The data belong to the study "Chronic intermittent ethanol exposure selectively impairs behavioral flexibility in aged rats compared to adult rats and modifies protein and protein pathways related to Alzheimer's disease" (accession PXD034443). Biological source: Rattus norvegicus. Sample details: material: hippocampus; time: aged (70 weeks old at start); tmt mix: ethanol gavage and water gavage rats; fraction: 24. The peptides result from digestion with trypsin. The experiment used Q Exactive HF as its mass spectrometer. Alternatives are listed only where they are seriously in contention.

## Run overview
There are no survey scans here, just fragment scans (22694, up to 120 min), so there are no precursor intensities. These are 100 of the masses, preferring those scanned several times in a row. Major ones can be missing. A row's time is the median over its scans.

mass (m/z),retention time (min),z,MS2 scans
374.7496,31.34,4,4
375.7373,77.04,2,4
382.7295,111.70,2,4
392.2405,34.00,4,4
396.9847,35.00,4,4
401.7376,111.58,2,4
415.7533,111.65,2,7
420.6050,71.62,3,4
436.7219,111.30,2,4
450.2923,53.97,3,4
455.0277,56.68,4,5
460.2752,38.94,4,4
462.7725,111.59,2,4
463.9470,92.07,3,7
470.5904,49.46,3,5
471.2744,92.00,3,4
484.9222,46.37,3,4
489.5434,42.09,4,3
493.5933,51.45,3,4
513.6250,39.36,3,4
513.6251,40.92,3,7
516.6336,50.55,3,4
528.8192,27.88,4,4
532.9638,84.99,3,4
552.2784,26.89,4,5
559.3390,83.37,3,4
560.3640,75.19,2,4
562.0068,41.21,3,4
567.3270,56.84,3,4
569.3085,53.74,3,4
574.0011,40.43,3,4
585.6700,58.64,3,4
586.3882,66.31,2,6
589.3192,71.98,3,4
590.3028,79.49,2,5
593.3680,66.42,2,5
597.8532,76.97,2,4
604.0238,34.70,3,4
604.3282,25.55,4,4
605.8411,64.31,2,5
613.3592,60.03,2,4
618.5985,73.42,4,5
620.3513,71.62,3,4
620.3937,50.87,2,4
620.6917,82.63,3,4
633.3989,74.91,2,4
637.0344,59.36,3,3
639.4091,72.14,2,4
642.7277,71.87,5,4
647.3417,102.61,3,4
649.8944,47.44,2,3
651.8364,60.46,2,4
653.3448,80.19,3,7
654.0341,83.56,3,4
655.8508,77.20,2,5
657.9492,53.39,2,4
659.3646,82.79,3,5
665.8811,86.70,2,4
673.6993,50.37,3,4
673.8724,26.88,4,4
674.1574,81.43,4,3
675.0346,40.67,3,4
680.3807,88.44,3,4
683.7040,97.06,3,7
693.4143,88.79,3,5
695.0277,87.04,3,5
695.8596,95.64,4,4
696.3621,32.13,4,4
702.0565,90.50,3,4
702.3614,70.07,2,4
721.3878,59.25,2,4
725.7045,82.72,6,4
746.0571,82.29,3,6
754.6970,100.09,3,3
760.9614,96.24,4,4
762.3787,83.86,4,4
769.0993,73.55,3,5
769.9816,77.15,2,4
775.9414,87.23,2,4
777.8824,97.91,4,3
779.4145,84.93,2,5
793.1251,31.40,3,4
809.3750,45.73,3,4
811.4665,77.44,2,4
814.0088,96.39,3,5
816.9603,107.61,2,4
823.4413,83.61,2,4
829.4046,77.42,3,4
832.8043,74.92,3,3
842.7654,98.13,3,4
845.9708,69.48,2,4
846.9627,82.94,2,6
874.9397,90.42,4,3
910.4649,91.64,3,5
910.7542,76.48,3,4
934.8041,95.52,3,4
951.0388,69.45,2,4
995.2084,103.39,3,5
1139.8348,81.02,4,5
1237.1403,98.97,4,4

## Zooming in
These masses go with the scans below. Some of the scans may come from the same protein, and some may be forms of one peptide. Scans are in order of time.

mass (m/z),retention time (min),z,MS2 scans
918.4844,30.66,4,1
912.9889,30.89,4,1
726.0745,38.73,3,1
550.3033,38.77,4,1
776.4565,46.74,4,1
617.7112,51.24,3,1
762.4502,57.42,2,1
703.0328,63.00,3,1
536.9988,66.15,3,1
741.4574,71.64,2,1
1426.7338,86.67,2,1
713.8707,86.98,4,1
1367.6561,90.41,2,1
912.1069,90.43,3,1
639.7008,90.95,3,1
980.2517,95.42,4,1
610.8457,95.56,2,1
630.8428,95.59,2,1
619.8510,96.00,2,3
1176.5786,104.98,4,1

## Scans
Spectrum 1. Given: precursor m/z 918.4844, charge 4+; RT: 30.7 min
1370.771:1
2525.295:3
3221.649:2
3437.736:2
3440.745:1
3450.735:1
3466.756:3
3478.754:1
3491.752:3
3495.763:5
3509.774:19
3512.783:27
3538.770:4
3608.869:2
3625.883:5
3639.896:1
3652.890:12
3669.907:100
Ranked matches:
* [TMTpro]-GSPTPSGTRPTAGQAAPPSQQPPK[TMTpro]PQEQSR and a sodium ion in place of a proton (+21.982 Da), position not fixed by the fragments - tentative
Protein: Protein piccolo (Pclo, Q9JKS6), if the peptide is right
Assigned peaks:
b29-H2O: 3478.754

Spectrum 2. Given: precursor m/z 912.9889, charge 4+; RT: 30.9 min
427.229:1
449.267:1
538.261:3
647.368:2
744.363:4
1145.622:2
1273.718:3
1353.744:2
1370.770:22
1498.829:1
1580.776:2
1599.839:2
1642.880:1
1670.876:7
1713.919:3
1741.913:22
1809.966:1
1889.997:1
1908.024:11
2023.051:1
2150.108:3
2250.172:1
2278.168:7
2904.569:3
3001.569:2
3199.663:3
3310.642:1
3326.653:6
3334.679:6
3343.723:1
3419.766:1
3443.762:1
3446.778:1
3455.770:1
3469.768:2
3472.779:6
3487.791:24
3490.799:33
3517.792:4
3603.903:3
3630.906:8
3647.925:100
Ranked matches:
* [TMTpro]-GSPTPSGTRPTAGQAAPPSQQPPK[TMTpro]PQEQSR - good
Protein: Protein piccolo (Pclo, Q9JKS6)
Assigned peaks:
b2: 449.267
PPSQQ internal: 538.261
b4: 647.368
y6: 744.363
b9: 1145.622
y8: 1273.718
y9-NH3: 1353.744
y9: 1370.770
y10: 1498.829
b14: 1599.839
a15: 1642.880
b15: 1670.876
y12: 1713.919
b16: 1741.913
y14-H2O: 1889.997
y14: 1908.024
b19: 2023.051

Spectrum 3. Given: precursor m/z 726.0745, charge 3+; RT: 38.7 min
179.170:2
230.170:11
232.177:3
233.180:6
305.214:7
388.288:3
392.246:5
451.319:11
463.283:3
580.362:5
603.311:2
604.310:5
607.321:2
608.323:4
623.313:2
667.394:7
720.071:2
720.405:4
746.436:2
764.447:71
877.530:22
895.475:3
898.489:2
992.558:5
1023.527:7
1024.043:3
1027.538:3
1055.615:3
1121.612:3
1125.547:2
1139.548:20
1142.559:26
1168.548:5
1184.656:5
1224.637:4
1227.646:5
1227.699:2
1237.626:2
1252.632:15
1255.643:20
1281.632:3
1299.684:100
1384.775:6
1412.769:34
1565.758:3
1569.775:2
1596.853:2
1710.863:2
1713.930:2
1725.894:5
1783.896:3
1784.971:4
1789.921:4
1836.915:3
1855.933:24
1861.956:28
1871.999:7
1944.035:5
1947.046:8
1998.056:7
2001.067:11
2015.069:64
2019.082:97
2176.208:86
Ranked matches:
* [TMTpro]-SAC[Carbamidomethyl]K[TMTpro]EDIPSEK[TMTpro] - firm
Protein: Astrocytic phosphoprotein PEA-15 (Pea15, Q5U318)
Assigned peaks:
whole tag: 305.214
b1: 392.246
y1: 451.319
b2: 463.283
y2: 580.362
b3: 623.313
y3: 667.394
prec-H2O^3+: 720.071
prec-NH3^3+: 720.405
y4-H2O: 746.436
y4: 764.447
y5: 877.530
y6: 992.558
b4: 1055.615
b5: 1184.656
b6: 1299.684
a7: 1384.775
b7: 1412.769
b9: 1596.853
y9: 1713.930
b10: 1725.894
y10: 1784.971
prec: 2176.208

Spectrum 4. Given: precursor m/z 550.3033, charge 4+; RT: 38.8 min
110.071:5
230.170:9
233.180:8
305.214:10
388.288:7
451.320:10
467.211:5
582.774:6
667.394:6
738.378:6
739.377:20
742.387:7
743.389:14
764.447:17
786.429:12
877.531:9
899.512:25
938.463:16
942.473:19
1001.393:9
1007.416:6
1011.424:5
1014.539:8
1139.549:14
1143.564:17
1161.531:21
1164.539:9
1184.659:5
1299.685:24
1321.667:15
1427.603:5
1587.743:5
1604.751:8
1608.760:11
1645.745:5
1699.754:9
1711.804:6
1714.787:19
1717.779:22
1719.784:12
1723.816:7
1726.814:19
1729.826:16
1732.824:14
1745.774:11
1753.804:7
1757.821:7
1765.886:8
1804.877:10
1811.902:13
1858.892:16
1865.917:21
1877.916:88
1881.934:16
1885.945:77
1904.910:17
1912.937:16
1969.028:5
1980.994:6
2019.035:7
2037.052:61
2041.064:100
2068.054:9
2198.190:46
Ranked matches:
* [TMTpro]-SAC[Carbamidomethyl]K[TMTpro]EDIPSEK[TMTpro] plus a sodium ion in place of a proton (+21.982 Da), site not determined - tentative
Protein: Astrocytic phosphoprotein PEA-15 (Pea15, Q5U318), if the peptide is right
Assigned peaks:
whole tag: 305.214
y1: 451.320
y3: 667.394
y4: 764.447
y5: 877.531
y6: 1014.539
b5: 1184.659
b6: 1321.667
prec: 2198.190

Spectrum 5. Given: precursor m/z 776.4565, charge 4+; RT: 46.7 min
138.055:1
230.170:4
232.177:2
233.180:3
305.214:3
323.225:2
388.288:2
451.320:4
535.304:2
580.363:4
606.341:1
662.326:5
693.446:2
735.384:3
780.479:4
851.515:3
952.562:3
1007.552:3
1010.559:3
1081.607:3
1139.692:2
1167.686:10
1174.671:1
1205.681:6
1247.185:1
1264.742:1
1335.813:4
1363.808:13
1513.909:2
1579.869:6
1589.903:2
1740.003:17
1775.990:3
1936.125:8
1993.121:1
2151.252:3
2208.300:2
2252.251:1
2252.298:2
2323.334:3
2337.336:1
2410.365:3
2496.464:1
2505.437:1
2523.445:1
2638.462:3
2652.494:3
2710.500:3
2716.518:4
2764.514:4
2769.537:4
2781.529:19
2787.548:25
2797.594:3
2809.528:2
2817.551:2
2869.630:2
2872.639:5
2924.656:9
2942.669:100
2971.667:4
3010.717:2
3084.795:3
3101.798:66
Ranked matches:
* [TMTpro]-TEAEK[TMTpro]PVPEK[TMTpro]ETASIEK[TMTpro] - firm
Protein: Protein piccolo (Pclo, Q9JKS6)
Assigned peaks:
whole tag: 305.214
y1: 451.320
b2: 535.304
y2: 580.363
b3: 606.341
y3: 693.446
b4: 735.384
y4: 780.479
y5: 851.515
y6: 952.562
y7: 1081.607
a5: 1139.692
b5: 1167.686
b14^2+: 1205.681
b6: 1264.742
a7: 1335.813
b7: 1363.808
y8: 1513.909
b9: 1589.903
y10: 1740.003
y12: 1936.125
b11: 2151.252
b12: 2252.298
b13: 2323.334
b14: 2410.365
b15-H2O: 2505.437
b15: 2523.445
b16: 2652.494

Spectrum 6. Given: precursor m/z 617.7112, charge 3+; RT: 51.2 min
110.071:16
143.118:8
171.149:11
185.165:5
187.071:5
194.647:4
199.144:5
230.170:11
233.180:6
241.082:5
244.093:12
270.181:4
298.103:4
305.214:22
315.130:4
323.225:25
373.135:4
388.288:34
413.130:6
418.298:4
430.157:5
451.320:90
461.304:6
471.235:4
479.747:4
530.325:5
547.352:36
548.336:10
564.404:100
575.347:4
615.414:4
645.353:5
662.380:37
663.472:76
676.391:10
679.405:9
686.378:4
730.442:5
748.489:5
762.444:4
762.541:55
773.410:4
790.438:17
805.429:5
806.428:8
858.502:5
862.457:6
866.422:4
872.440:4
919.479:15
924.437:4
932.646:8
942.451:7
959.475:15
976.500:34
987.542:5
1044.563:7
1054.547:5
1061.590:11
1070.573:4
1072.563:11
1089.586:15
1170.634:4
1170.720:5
Ranked matches:
* NK[TMTpro]DQEGIVVLK[TMTpro] - firm
Protein: Intersectin-1 (Itsn1, Q9WVE9)
Assigned peaks:
VV-CO internal: 171.149
EG internal: 187.071
VV internal: 199.144
DQ internal: 244.093
GIV internal: 270.181
whole tag: 305.214
QEG internal: 315.130
DQE internal: 373.135
DQEG internal: 430.157
y1: 451.320
b6-H2O^2+: 479.747
b2-NH3: 530.325
b2: 547.352
K[TMTpro]D internal: 548.336
y2: 564.404
b3-NH3: 645.353
b3: 662.380
y3: 663.472
K[TMTpro]DQ internal: 676.391
a4: 762.444
y4: 762.541
b4-NH3: 773.410
b4: 790.438
b5: 919.479
y6: 932.646
b6-NH3: 959.475
b6: 976.500
a7: 1061.590
b7-NH3: 1072.563
b7: 1089.586
b8-H2O: 1170.634

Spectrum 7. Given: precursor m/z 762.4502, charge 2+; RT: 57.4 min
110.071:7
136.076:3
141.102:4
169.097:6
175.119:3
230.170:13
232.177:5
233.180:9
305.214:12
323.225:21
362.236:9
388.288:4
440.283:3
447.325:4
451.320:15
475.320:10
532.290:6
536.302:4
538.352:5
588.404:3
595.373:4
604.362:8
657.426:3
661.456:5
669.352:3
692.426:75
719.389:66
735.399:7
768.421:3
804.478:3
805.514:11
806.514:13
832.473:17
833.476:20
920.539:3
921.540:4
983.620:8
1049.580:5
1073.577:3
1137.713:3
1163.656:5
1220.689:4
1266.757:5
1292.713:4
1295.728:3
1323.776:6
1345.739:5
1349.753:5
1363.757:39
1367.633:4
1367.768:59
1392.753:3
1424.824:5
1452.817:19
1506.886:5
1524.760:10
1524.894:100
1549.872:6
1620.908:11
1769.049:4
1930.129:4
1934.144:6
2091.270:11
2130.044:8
Ranked matches:
* [TMTpro]-GLEDLPGSK[TMTpro] - firm
Protein: Hamartin (Tsc1, Q9Z136)
Assigned peaks:
whole tag: 305.214
b1: 362.236
a2: 447.325
y1: 451.320
b2: 475.320
y2: 538.352
y3: 595.373
b3: 604.362
y4: 692.426
b4: 719.389
a5: 804.478
y5: 805.514
b5: 832.473
y6: 920.539
y7: 1049.580
b8: 1073.577

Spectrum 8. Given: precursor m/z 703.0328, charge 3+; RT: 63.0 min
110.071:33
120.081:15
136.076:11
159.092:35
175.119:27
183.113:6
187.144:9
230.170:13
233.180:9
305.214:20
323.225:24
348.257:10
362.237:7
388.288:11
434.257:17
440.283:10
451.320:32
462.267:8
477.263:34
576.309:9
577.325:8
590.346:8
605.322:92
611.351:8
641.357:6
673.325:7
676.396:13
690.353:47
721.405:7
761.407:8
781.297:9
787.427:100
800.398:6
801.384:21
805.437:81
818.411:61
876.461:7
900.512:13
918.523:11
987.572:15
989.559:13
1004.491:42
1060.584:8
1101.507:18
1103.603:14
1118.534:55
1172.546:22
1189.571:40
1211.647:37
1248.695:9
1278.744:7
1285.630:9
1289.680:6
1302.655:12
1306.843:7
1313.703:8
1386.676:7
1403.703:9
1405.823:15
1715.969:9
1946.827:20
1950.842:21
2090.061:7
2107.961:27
Ranked matches:
* [TMTpro]-GDQVTLANWQNNSSLR - firm
Protein: Translation initiation factor eIF2B subunit delta (Eif2b4, Q63186)
Assigned peaks:
W immonium: 159.092
y1: 175.119
whole tag: 305.214
b1: 362.237
y4: 462.267
b2: 477.263
y5: 576.309
a3: 577.325
b3: 605.322
y6-NH3: 673.325
y6: 690.353
b5-H2O: 787.427
y7-H2O: 800.398
y7-NH3: 801.384
b5: 805.437
y7: 818.411
b6-H2O: 900.512
b6: 918.523
b7: 989.559
y8: 1004.491
y9-NH3: 1101.507
b8: 1103.603
y9: 1118.534
y10-NH3: 1172.546
y10: 1189.571
y11-NH3: 1285.630
b9: 1289.680
y11: 1302.655
y12-NH3: 1386.676
y12: 1403.703

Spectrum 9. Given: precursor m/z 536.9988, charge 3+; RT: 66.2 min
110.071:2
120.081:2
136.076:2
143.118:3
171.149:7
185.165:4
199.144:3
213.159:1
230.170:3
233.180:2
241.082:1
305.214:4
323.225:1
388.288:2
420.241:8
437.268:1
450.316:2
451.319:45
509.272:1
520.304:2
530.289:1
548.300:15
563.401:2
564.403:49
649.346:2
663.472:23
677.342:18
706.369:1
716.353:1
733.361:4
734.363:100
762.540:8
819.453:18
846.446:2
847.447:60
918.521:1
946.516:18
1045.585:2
Relative to scan 6, the neutral mass is about 242.14 Da lighter. The peaks in common include scan 6's y1, y2, y3 and y4. Shifted by that mass: that scan's b3 to 420.241 (b1 here), b4 to 548.300 (b2 here), b5 to 677.342 (b3 here), b6 to 734.363 (b4 here), b7 to 847.447 (b5 here).
Ranked matches:
* [TMTpro]-DQEGIVVLK[TMTpro] - firm
Protein: Intersectin-1 (Itsn1, Q9WVE9)
Assigned peaks:
VV-CO internal: 171.149
IV-CO internal: 185.165
VV internal: 199.144
IV internal: 213.159
whole tag: 305.214
b1: 420.241
y1: 451.319
a2: 520.304
b2-H2O: 530.289
b2: 548.300
y2: 564.403
a3: 649.346
y3: 663.472
b3: 677.342
a4: 706.369
b4-H2O: 716.353
b4: 734.363
y4: 762.540
a5: 819.453
b5: 847.447
a6: 918.521
b6: 946.516
b7: 1045.585

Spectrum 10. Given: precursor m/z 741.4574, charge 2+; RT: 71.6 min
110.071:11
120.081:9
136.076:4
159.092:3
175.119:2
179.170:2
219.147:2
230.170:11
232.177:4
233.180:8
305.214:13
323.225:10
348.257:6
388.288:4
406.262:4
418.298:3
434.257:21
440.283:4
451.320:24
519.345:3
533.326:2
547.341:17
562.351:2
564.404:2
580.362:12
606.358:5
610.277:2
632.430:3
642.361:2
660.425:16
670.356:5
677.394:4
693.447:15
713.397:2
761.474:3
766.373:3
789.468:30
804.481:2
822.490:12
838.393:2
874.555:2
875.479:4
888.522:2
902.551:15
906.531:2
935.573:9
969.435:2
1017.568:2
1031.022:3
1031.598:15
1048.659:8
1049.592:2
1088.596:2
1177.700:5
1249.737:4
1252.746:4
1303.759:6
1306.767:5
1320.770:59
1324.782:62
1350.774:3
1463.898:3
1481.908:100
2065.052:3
Ranked matches:
* [TMTpro]-ELLELEK[TMTpro] - firm
Protein: Protein piccolo (Pclo, Q9JKS6)
Assigned peaks:
whole tag: 305.214
a1: 406.262
b1: 434.257
y1: 451.320
a2: 519.345
b2: 547.341
y2-H2O: 562.351
y2: 580.362
a3: 632.430
b3: 660.425
y3: 693.447
a4: 761.474
b4: 789.468
y4-H2O: 804.481
y4: 822.490
a5: 874.555
b5: 902.551
y5: 935.573
b6: 1031.598
y6: 1048.659
prec: 1481.908

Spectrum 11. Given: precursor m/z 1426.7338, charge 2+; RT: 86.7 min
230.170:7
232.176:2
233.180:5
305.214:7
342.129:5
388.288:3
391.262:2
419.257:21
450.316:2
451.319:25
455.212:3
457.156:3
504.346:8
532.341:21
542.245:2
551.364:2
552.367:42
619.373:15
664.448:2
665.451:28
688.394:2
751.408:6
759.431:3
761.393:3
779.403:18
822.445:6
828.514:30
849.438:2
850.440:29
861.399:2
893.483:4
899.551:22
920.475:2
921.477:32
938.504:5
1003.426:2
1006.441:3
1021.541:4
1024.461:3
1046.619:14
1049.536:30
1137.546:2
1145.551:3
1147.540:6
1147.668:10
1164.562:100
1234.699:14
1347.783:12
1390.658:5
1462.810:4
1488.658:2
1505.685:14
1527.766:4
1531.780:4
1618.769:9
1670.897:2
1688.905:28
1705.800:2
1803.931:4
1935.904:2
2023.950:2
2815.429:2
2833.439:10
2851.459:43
Ranked matches:
* [TMTpro]-NISC[Carbamidomethyl]AAQDPEDLSTFAYITK[TMTpro] - firm
Protein: Ankyrin repeat and sterile alpha motif domain-containing protein 1B (Anks1b, P0C6S7)
Assigned peaks:
whole tag: 305.214
DPE internal: 342.129
a1: 391.262
b1: 419.257
y1: 451.319
PEDL internal: 455.212
DPED internal: 457.156
a2: 504.346
b2: 532.341
PEDLS internal: 542.245
y2: 552.367
b3: 619.373
y3: 665.451
a4: 751.408
b4-H2O: 761.393
b4: 779.403
a5: 822.445
y4: 828.514
b5: 850.440
a6: 893.483
y5: 899.551
b6: 921.477
a7: 1021.541
y6: 1046.619
b7: 1049.536
b8-NH3: 1147.540
y7: 1147.668
b8: 1164.562
y8: 1234.699
y9: 1347.783
b10: 1390.658
y10: 1462.810
b11-NH3: 1488.658
b11: 1505.685
b12: 1618.769
y12-H2O: 1670.897
y12: 1688.905
b13: 1705.800
y13: 1803.931
b15-H2O: 1935.904

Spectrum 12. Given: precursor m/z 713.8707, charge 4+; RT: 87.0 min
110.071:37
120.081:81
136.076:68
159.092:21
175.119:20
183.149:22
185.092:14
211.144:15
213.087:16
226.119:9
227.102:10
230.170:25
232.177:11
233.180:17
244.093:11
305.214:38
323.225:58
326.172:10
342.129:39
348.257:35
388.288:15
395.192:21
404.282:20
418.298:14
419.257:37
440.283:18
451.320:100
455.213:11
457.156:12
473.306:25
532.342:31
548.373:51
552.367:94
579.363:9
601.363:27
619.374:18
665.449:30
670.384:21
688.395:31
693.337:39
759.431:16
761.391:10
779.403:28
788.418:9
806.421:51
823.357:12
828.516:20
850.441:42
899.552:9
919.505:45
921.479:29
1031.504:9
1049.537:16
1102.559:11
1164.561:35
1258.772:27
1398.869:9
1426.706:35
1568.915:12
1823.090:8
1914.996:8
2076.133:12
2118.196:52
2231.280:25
Same neutral mass as scan 11, at another charge and at about the same time. The peaks in common include scan 11's b6, b7, b8, y1, y2, y3, y4 and y5.
Ranked matches:
* [TMTpro]-NISC[Carbamidomethyl]AAQDPEDLSTFAYITK[TMTpro] - firm
Protein: Ankyrin repeat and sterile alpha motif domain-containing protein 1B (Anks1b, P0C6S7)
Assigned peaks:
F immonium: 120.081
Y immonium: 136.076
whole tag: 305.214
DPE internal: 342.129
b1: 419.257
y1: 451.320
PEDL internal: 455.213
DPED internal: 457.156
b2: 532.342
y2: 552.367
b3-H2O: 601.363
b3: 619.374
y3: 665.449
b4-H2O: 761.391
b4: 779.403
y4: 828.516
b5: 850.441
y5: 899.552
b6: 921.479
b7: 1049.537
b8: 1164.561

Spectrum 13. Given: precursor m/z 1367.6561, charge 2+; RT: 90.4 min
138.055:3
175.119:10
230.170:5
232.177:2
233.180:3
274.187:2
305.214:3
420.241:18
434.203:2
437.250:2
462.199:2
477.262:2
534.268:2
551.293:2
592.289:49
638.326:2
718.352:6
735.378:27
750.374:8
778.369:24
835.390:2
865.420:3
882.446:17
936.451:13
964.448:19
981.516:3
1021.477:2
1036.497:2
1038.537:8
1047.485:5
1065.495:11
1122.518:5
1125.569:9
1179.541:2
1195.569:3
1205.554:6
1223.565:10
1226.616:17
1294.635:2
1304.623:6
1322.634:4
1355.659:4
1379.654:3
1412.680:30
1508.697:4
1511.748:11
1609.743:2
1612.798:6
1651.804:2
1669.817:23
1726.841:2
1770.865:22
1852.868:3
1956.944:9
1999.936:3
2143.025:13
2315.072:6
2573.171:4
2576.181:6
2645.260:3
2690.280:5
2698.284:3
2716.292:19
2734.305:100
Ranked matches:
* [TMTpro]-DGDWWTGTVGETSGVFPSNYVR - firm
Protein: Intersectin-1 (Itsn1, Q9WVE9)
Assigned peaks:
y1: 175.119
y2: 274.187
whole tag: 305.214
b1: 420.241
y3: 437.250
PSNY internal: 462.199
b2: 477.262
y4-NH3: 534.268
y4: 551.293
b3: 592.289
y5: 638.326
y6-NH3: 718.352
y6: 735.378
a4: 750.374
b4: 778.369
y7-NH3: 865.420
y7: 882.446
a5: 936.451
b5: 964.448
y8: 981.516
y9: 1038.537
b6-H2O: 1047.485
b6: 1065.495
b7: 1122.518
y10: 1125.569
a8: 1195.569
b8-H2O: 1205.554
b8: 1223.565
y11: 1226.616
a9: 1294.635
b9-H2O: 1304.623
b9: 1322.634
y12: 1355.659
b10: 1379.654
y13: 1412.680
b11: 1508.697
y14: 1511.748
b12: 1609.743
y15: 1612.798
y16-H2O: 1651.804
y16: 1669.817
y17: 1770.865
b15: 1852.868
y18: 1956.944
b16: 1999.936
y19: 2143.025
y21: 2315.072
prec: 2734.305

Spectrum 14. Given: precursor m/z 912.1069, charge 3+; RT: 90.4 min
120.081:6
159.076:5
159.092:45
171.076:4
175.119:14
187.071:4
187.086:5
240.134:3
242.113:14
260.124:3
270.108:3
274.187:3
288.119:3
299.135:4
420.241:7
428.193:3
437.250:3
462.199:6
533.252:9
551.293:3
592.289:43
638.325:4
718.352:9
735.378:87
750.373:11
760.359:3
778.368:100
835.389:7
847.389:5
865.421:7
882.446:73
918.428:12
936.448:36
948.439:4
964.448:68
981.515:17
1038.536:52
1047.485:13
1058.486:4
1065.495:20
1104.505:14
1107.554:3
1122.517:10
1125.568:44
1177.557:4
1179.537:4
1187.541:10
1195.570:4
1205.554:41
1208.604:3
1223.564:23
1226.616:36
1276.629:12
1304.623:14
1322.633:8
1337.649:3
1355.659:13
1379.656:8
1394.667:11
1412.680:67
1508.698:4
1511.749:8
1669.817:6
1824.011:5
Same neutral mass as scan 13, in a different charge state and at about the same time. Recurring here: that scan's y8, y9, y10, y11, y12, y13, y14 and y16.
Ranked matches:
* [TMTpro]-DGDWWTGTVGETSGVFPSNYVR - firm
Protein: Intersectin-1 (Itsn1, Q9WVE9)
Assigned peaks:
F immonium: 120.081
TG internal: 159.076
W immonium: 159.092
y1: 175.119
GE internal: 187.071
TGT-H2O internal: 242.113
TGT internal: 260.124
GET-H2O internal: 270.108
y2: 274.187
GET internal: 288.119
PSN internal: 299.135
b1: 420.241
y3: 437.250
PSNY internal: 462.199
y4: 551.293
b3: 592.289
y5: 638.325
y6-NH3: 718.352
y6: 735.378
a4: 750.373
b4-H2O: 760.359
b4: 778.368
y7-NH3: 865.421
y7: 882.446
a5: 936.448
b5: 964.448
y8: 981.515
y9: 1038.536
b6-H2O: 1047.485
b6: 1065.495
b7-H2O: 1104.505
y10-H2O: 1107.554
b7: 1122.517
y10: 1125.568
a8: 1195.570
b8-H2O: 1205.554
y11-H2O: 1208.604
b8: 1223.564
y11: 1226.616
b9-H2O: 1304.623
b9: 1322.633
y12-H2O: 1337.649
y12: 1355.659
b10: 1379.656
y13-H2O: 1394.667
y13: 1412.680
b11: 1508.698
y14: 1511.749
y16: 1669.817

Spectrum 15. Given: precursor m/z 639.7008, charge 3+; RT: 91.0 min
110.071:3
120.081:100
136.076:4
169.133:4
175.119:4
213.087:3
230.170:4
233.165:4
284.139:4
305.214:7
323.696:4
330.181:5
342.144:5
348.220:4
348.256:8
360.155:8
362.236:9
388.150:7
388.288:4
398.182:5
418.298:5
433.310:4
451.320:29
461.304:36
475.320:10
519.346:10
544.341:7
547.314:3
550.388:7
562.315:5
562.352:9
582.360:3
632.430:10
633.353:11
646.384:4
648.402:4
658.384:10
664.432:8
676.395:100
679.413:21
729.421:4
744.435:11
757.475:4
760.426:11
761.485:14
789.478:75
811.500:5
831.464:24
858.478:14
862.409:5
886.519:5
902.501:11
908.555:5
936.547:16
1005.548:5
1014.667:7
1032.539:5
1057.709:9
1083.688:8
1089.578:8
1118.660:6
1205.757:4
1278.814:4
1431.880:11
Ranked matches:
* [TMTpro]-GVPWNFTFNVK[TMTpro] - firm
Protein: Protein 4.1 (Epb41, A6ISR5)
Assigned peaks:
F immonium: 120.081
whole tag: 305.214
b1: 362.236
PWN internal: 398.182
a2: 433.310
y1: 451.320
b2: 461.304
y2: 550.388
y3: 664.432
b4: 744.435
y4: 811.500
b5: 858.478
b6: 1005.548
b7-NH3: 1089.578

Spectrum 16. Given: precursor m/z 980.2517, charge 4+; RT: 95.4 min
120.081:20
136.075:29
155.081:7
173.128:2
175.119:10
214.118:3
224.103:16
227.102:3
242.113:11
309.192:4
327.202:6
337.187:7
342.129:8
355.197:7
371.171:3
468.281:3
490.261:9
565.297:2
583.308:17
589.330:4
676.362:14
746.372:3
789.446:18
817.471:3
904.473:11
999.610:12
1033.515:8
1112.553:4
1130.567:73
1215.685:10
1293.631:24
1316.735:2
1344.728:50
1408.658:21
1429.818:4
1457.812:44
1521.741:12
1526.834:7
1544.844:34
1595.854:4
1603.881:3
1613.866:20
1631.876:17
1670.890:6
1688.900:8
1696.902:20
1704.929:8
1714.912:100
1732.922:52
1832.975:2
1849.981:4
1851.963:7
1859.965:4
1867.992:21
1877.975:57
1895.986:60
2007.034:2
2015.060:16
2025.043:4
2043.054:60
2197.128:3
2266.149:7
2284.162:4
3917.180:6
Ranked matches:
* [TMTpro]-FK[TMTpro]DSEEISSTYFPGSIIDYPEDISVSLDR - firm
Protein: Protein piccolo (Pclo, Q9JKS6)
Assigned peaks:
F immonium: 120.081
Y immonium: 136.075
PG internal: 155.081
y1: 175.119
PGS-H2O internal: 224.103
PE internal: 227.102
PGS internal: 242.113
PED internal: 342.129
PGSI internal: 355.197
PGSII internal: 468.281
y4: 490.261
PGSIID internal: 583.308
y5: 589.330
y6: 676.362
y7: 789.446
y8: 904.473
b3: 999.610
y9: 1033.515
y10-H2O: 1112.553
y10: 1130.567
b5: 1215.685
y11: 1293.631
a6: 1316.735
b6: 1344.728
y12: 1408.658
a7: 1429.818
b7: 1457.812
y13: 1521.741
b8-H2O: 1526.834
b8: 1544.844
a9: 1603.881
b9-H2O: 1613.866
b9: 1631.876
a10: 1704.929
b10-H2O: 1714.912
b10: 1732.922
a11: 1867.992
b11-H2O: 1877.975
b11: 1895.986
a12: 2015.060
b12-H2O: 2025.043
b12: 2043.054
b14: 2197.128
b15-H2O: 2266.149
b15: 2284.162

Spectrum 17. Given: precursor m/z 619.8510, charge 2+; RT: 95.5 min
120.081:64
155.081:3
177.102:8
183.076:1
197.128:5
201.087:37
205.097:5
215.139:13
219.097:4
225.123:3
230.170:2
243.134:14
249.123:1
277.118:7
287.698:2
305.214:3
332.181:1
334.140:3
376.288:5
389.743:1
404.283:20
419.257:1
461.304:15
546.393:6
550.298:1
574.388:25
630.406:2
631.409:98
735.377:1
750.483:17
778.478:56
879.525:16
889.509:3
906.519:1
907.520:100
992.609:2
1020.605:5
Ranked matches:
* [TMTpro]-VGLGFELEA - firm
Protein: Non-selective voltage-gated ion channel VDAC3 (Vdac3, Q9R1Z0)
Assigned peaks:
F immonium: 120.081
GF-CO internal: 177.102
y2-H2O: 201.087
GF internal: 205.097
EL-CO internal: 215.139
y2: 219.097
EL-H2O internal: 225.123
EL internal: 243.134
FE-CO internal: 249.123
FE internal: 277.118
whole tag: 305.214
y3: 332.181
GFE internal: 334.140
a1: 376.288
b1: 404.283
b2: 461.304
a3: 546.393
b3: 574.388
b4: 631.409
a5: 750.483
b5: 778.478
a6: 879.525
b6-H2O: 889.509
b6: 907.520
a7: 992.609
b7: 1020.605

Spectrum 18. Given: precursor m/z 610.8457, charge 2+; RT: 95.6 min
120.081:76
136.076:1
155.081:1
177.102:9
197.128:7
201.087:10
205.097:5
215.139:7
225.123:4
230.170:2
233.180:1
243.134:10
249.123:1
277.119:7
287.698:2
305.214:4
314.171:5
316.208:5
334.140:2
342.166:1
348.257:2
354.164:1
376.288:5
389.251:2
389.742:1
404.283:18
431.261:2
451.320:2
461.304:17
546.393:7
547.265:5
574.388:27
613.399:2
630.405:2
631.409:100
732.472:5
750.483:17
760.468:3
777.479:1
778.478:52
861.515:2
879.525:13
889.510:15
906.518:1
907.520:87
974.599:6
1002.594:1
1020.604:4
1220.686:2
Against scan 17, this peptide measures about 18.01 Da lighter. The peaks in common include that scan's b1, b2, b3, b4, b5, b6 and b7. Moved by the same mass: scan 17's y2 to 201.087, y3 to 314.171.
Ranked matches:
* [TMTpro]-VGLGFELE[Dehydrated]A - good
Protein: Non-selective voltage-gated ion channel VDAC3 (Vdac3, Q9R1Z0)
Assigned peaks:
F immonium: 120.081
GF-CO internal: 177.102
LE[Dehydrated]-CO internal: 197.128
y2: 201.087
GF internal: 205.097
EL-CO internal: 215.139
LE[Dehydrated] internal: 225.123
EL internal: 243.134
FE-CO internal: 249.123
FE internal: 277.119
whole tag: 305.214
y3: 314.171
GFE internal: 334.140
ELE[Dehydrated] internal: 354.164
a1: 376.288
b1: 404.283
b2: 461.304
a3: 546.393
b3: 574.388
b4-H2O: 613.399
b4: 631.409
a5: 750.483
b5-H2O: 760.468
b5: 778.478
a6: 879.525
b6-H2O: 889.510
b6: 907.520
b7-H2O: 1002.594
b7: 1020.604
prec: 1220.686

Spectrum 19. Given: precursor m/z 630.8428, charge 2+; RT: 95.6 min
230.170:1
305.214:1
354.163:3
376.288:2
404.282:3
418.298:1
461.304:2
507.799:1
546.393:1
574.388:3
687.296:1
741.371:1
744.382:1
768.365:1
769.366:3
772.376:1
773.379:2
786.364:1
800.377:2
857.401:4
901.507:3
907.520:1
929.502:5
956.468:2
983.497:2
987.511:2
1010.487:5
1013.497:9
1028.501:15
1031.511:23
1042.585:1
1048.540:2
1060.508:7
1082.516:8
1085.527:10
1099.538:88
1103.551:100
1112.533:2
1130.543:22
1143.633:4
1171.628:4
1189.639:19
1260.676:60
Ranked matches:
* [TMTpro]-VGLGFELEA and a sodium ion in place of a proton (+21.982 Da), position not fixed by the fragments - tentative
Protein: Non-selective voltage-gated ion channel VDAC3 (Vdac3, Q9R1Z0), if the peptide is right
Assigned peaks:
whole tag: 305.214
y3: 354.163
a1: 376.288
b1: 404.282
b2: 461.304
a3: 546.393
b3: 574.388
y6: 687.296
y7: 800.377
y8: 857.401
b6: 907.520
a8: 1143.633
b8: 1171.628
prec: 1260.676

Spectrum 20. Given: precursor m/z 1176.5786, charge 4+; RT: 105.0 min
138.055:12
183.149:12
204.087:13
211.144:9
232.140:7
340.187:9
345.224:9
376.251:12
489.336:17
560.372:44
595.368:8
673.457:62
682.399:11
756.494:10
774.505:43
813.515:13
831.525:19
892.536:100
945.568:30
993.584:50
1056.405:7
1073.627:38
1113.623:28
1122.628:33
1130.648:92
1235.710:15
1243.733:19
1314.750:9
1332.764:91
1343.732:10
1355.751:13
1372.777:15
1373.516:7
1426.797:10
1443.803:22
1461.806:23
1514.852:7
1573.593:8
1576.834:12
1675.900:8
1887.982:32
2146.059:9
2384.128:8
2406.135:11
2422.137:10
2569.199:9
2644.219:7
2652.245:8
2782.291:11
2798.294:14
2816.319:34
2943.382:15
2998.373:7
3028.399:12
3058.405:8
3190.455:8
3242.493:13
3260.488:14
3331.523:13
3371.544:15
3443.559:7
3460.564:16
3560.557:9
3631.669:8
Ranked matches:
* [TMTpro]-ALALTGNQGIEAAMDWLMEHEDDPDVDEPLETPLSHILGR - firm
Protein: UBX domain-containing protein 1 (Ubxn1, Q499N6)
Assigned peaks:
PL-CO internal: 183.149
PL internal: 211.144
y2: 232.140
EPL internal: 340.187
y3: 345.224
b1: 376.251
b2: 489.336
b3: 560.372
y5: 595.368
b4: 673.457
y6: 682.399
b5-H2O: 756.494
b5: 774.505
b6-H2O: 813.515
b6: 831.525
y8: 892.536
b7: 945.568
y9: 993.584
b8: 1073.627
b9-NH3: 1113.623
y10: 1122.628
b9: 1130.648
y11: 1235.710
b10: 1243.733
y12-H2O: 1314.750
y12: 1332.764
b11-NH3: 1355.751
b11: 1372.777
b12-NH3: 1426.797
b12: 1443.803
y13: 1461.806
b13: 1514.852
y14: 1576.834
y15: 1675.900
y17: 1887.982
y21: 2384.128
y23: 2644.219
b23-H2O: 2798.294
b23: 2816.319
y25: 2943.382
b25: 3028.399
y26: 3058.405
b27: 3242.493
y28: 3260.488
y29: 3331.523
b28: 3371.544
y30-NH3: 3443.559
y30: 3460.564

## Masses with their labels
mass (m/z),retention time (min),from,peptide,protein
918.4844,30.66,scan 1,[TMTpro]-GSPTPSGTRPTAGQAAPPSQQPPK[TMTpro]PQEQSR + a sodium ion in place of a proton (+21.982 Da) (site open) (only a guess),"Pclo, if the peptide is right"
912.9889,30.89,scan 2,[TMTpro]-GSPTPSGTRPTAGQAAPPSQQPPK[TMTpro]PQEQSR,Pclo
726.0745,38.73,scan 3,[TMTpro]-SAC[Carbamidomethyl]K[TMTpro]EDIPSEK[TMTpro],Pea15
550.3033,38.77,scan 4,"[TMTpro]-SAC[Carbamidomethyl]K[TMTpro]EDIPSEK[TMTpro] and a sodium ion in place of a proton (+21.982 Da), position not fixed by the fragments (only a guess)","Pea15, if the peptide is right"
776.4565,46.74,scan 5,[TMTpro]-TEAEK[TMTpro]PVPEK[TMTpro]ETASIEK[TMTpro],Pclo
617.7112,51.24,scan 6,NK[TMTpro]DQEGIVVLK[TMTpro],Itsn1
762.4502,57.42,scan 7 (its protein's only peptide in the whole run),[TMTpro]-GLEDLPGSK[TMTpro],Tsc1 (rests on one peptide)
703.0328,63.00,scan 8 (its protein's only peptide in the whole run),[TMTpro]-GDQVTLANWQNNSSLR,Eif2b4 (rests on one peptide)
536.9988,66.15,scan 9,[TMTpro]-DQEGIVVLK[TMTpro],Itsn1
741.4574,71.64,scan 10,[TMTpro]-ELLELEK[TMTpro],Pclo
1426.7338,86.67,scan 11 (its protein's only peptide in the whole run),[TMTpro]-NISC[Carbamidomethyl]AAQDPEDLSTFAYITK[TMTpro],Anks1b (rests on one peptide)
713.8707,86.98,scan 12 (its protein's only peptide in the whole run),[TMTpro]-NISC[Carbamidomethyl]AAQDPEDLSTFAYITK[TMTpro],Anks1b (rests on one peptide)
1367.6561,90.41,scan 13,[TMTpro]-DGDWWTGTVGETSGVFPSNYVR,Itsn1
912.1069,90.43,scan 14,[TMTpro]-DGDWWTGTVGETSGVFPSNYVR,Itsn1
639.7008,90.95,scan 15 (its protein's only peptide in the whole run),[TMTpro]-GVPWNFTFNVK[TMTpro],Epb41 (rests on one peptide)
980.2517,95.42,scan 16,[TMTpro]-FK[TMTpro]DSEEISSTYFPGSIIDYPEDISVSLDR,Pclo
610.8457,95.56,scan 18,[TMTpro]-VGLGFELE[Dehydrated]A,Vdac3
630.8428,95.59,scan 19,"[TMTpro]-VGLGFELEA plus a sodium ion in place of a proton (+21.982 Da), site not determined (only a guess)","Vdac3, if the peptide is right"
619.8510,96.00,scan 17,[TMTpro]-VGLGFELEA,Vdac3
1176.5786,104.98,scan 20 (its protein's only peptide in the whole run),[TMTpro]-ALALTGNQGIEAAMDWLMEHEDDPDVDEPLETPLSHILGR,Ubxn1 (rests on one peptide)

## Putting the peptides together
- Scans 2, 5, 10 and 16: 4 peptides of Protein piccolo (Pclo, Q9JKS6). These scans cover residues 825-854, 1116-1132, 2167-2195 and 3164-3170 of its 5085 residues. Scan 1 may belong here too.
- Scans 6, 9, 13 and 14: 3 peptides of Intersectin-1 (Itsn1, Q9WVE9). These scans cover residues 461-471 and 1027-1048 of its 1713 residues.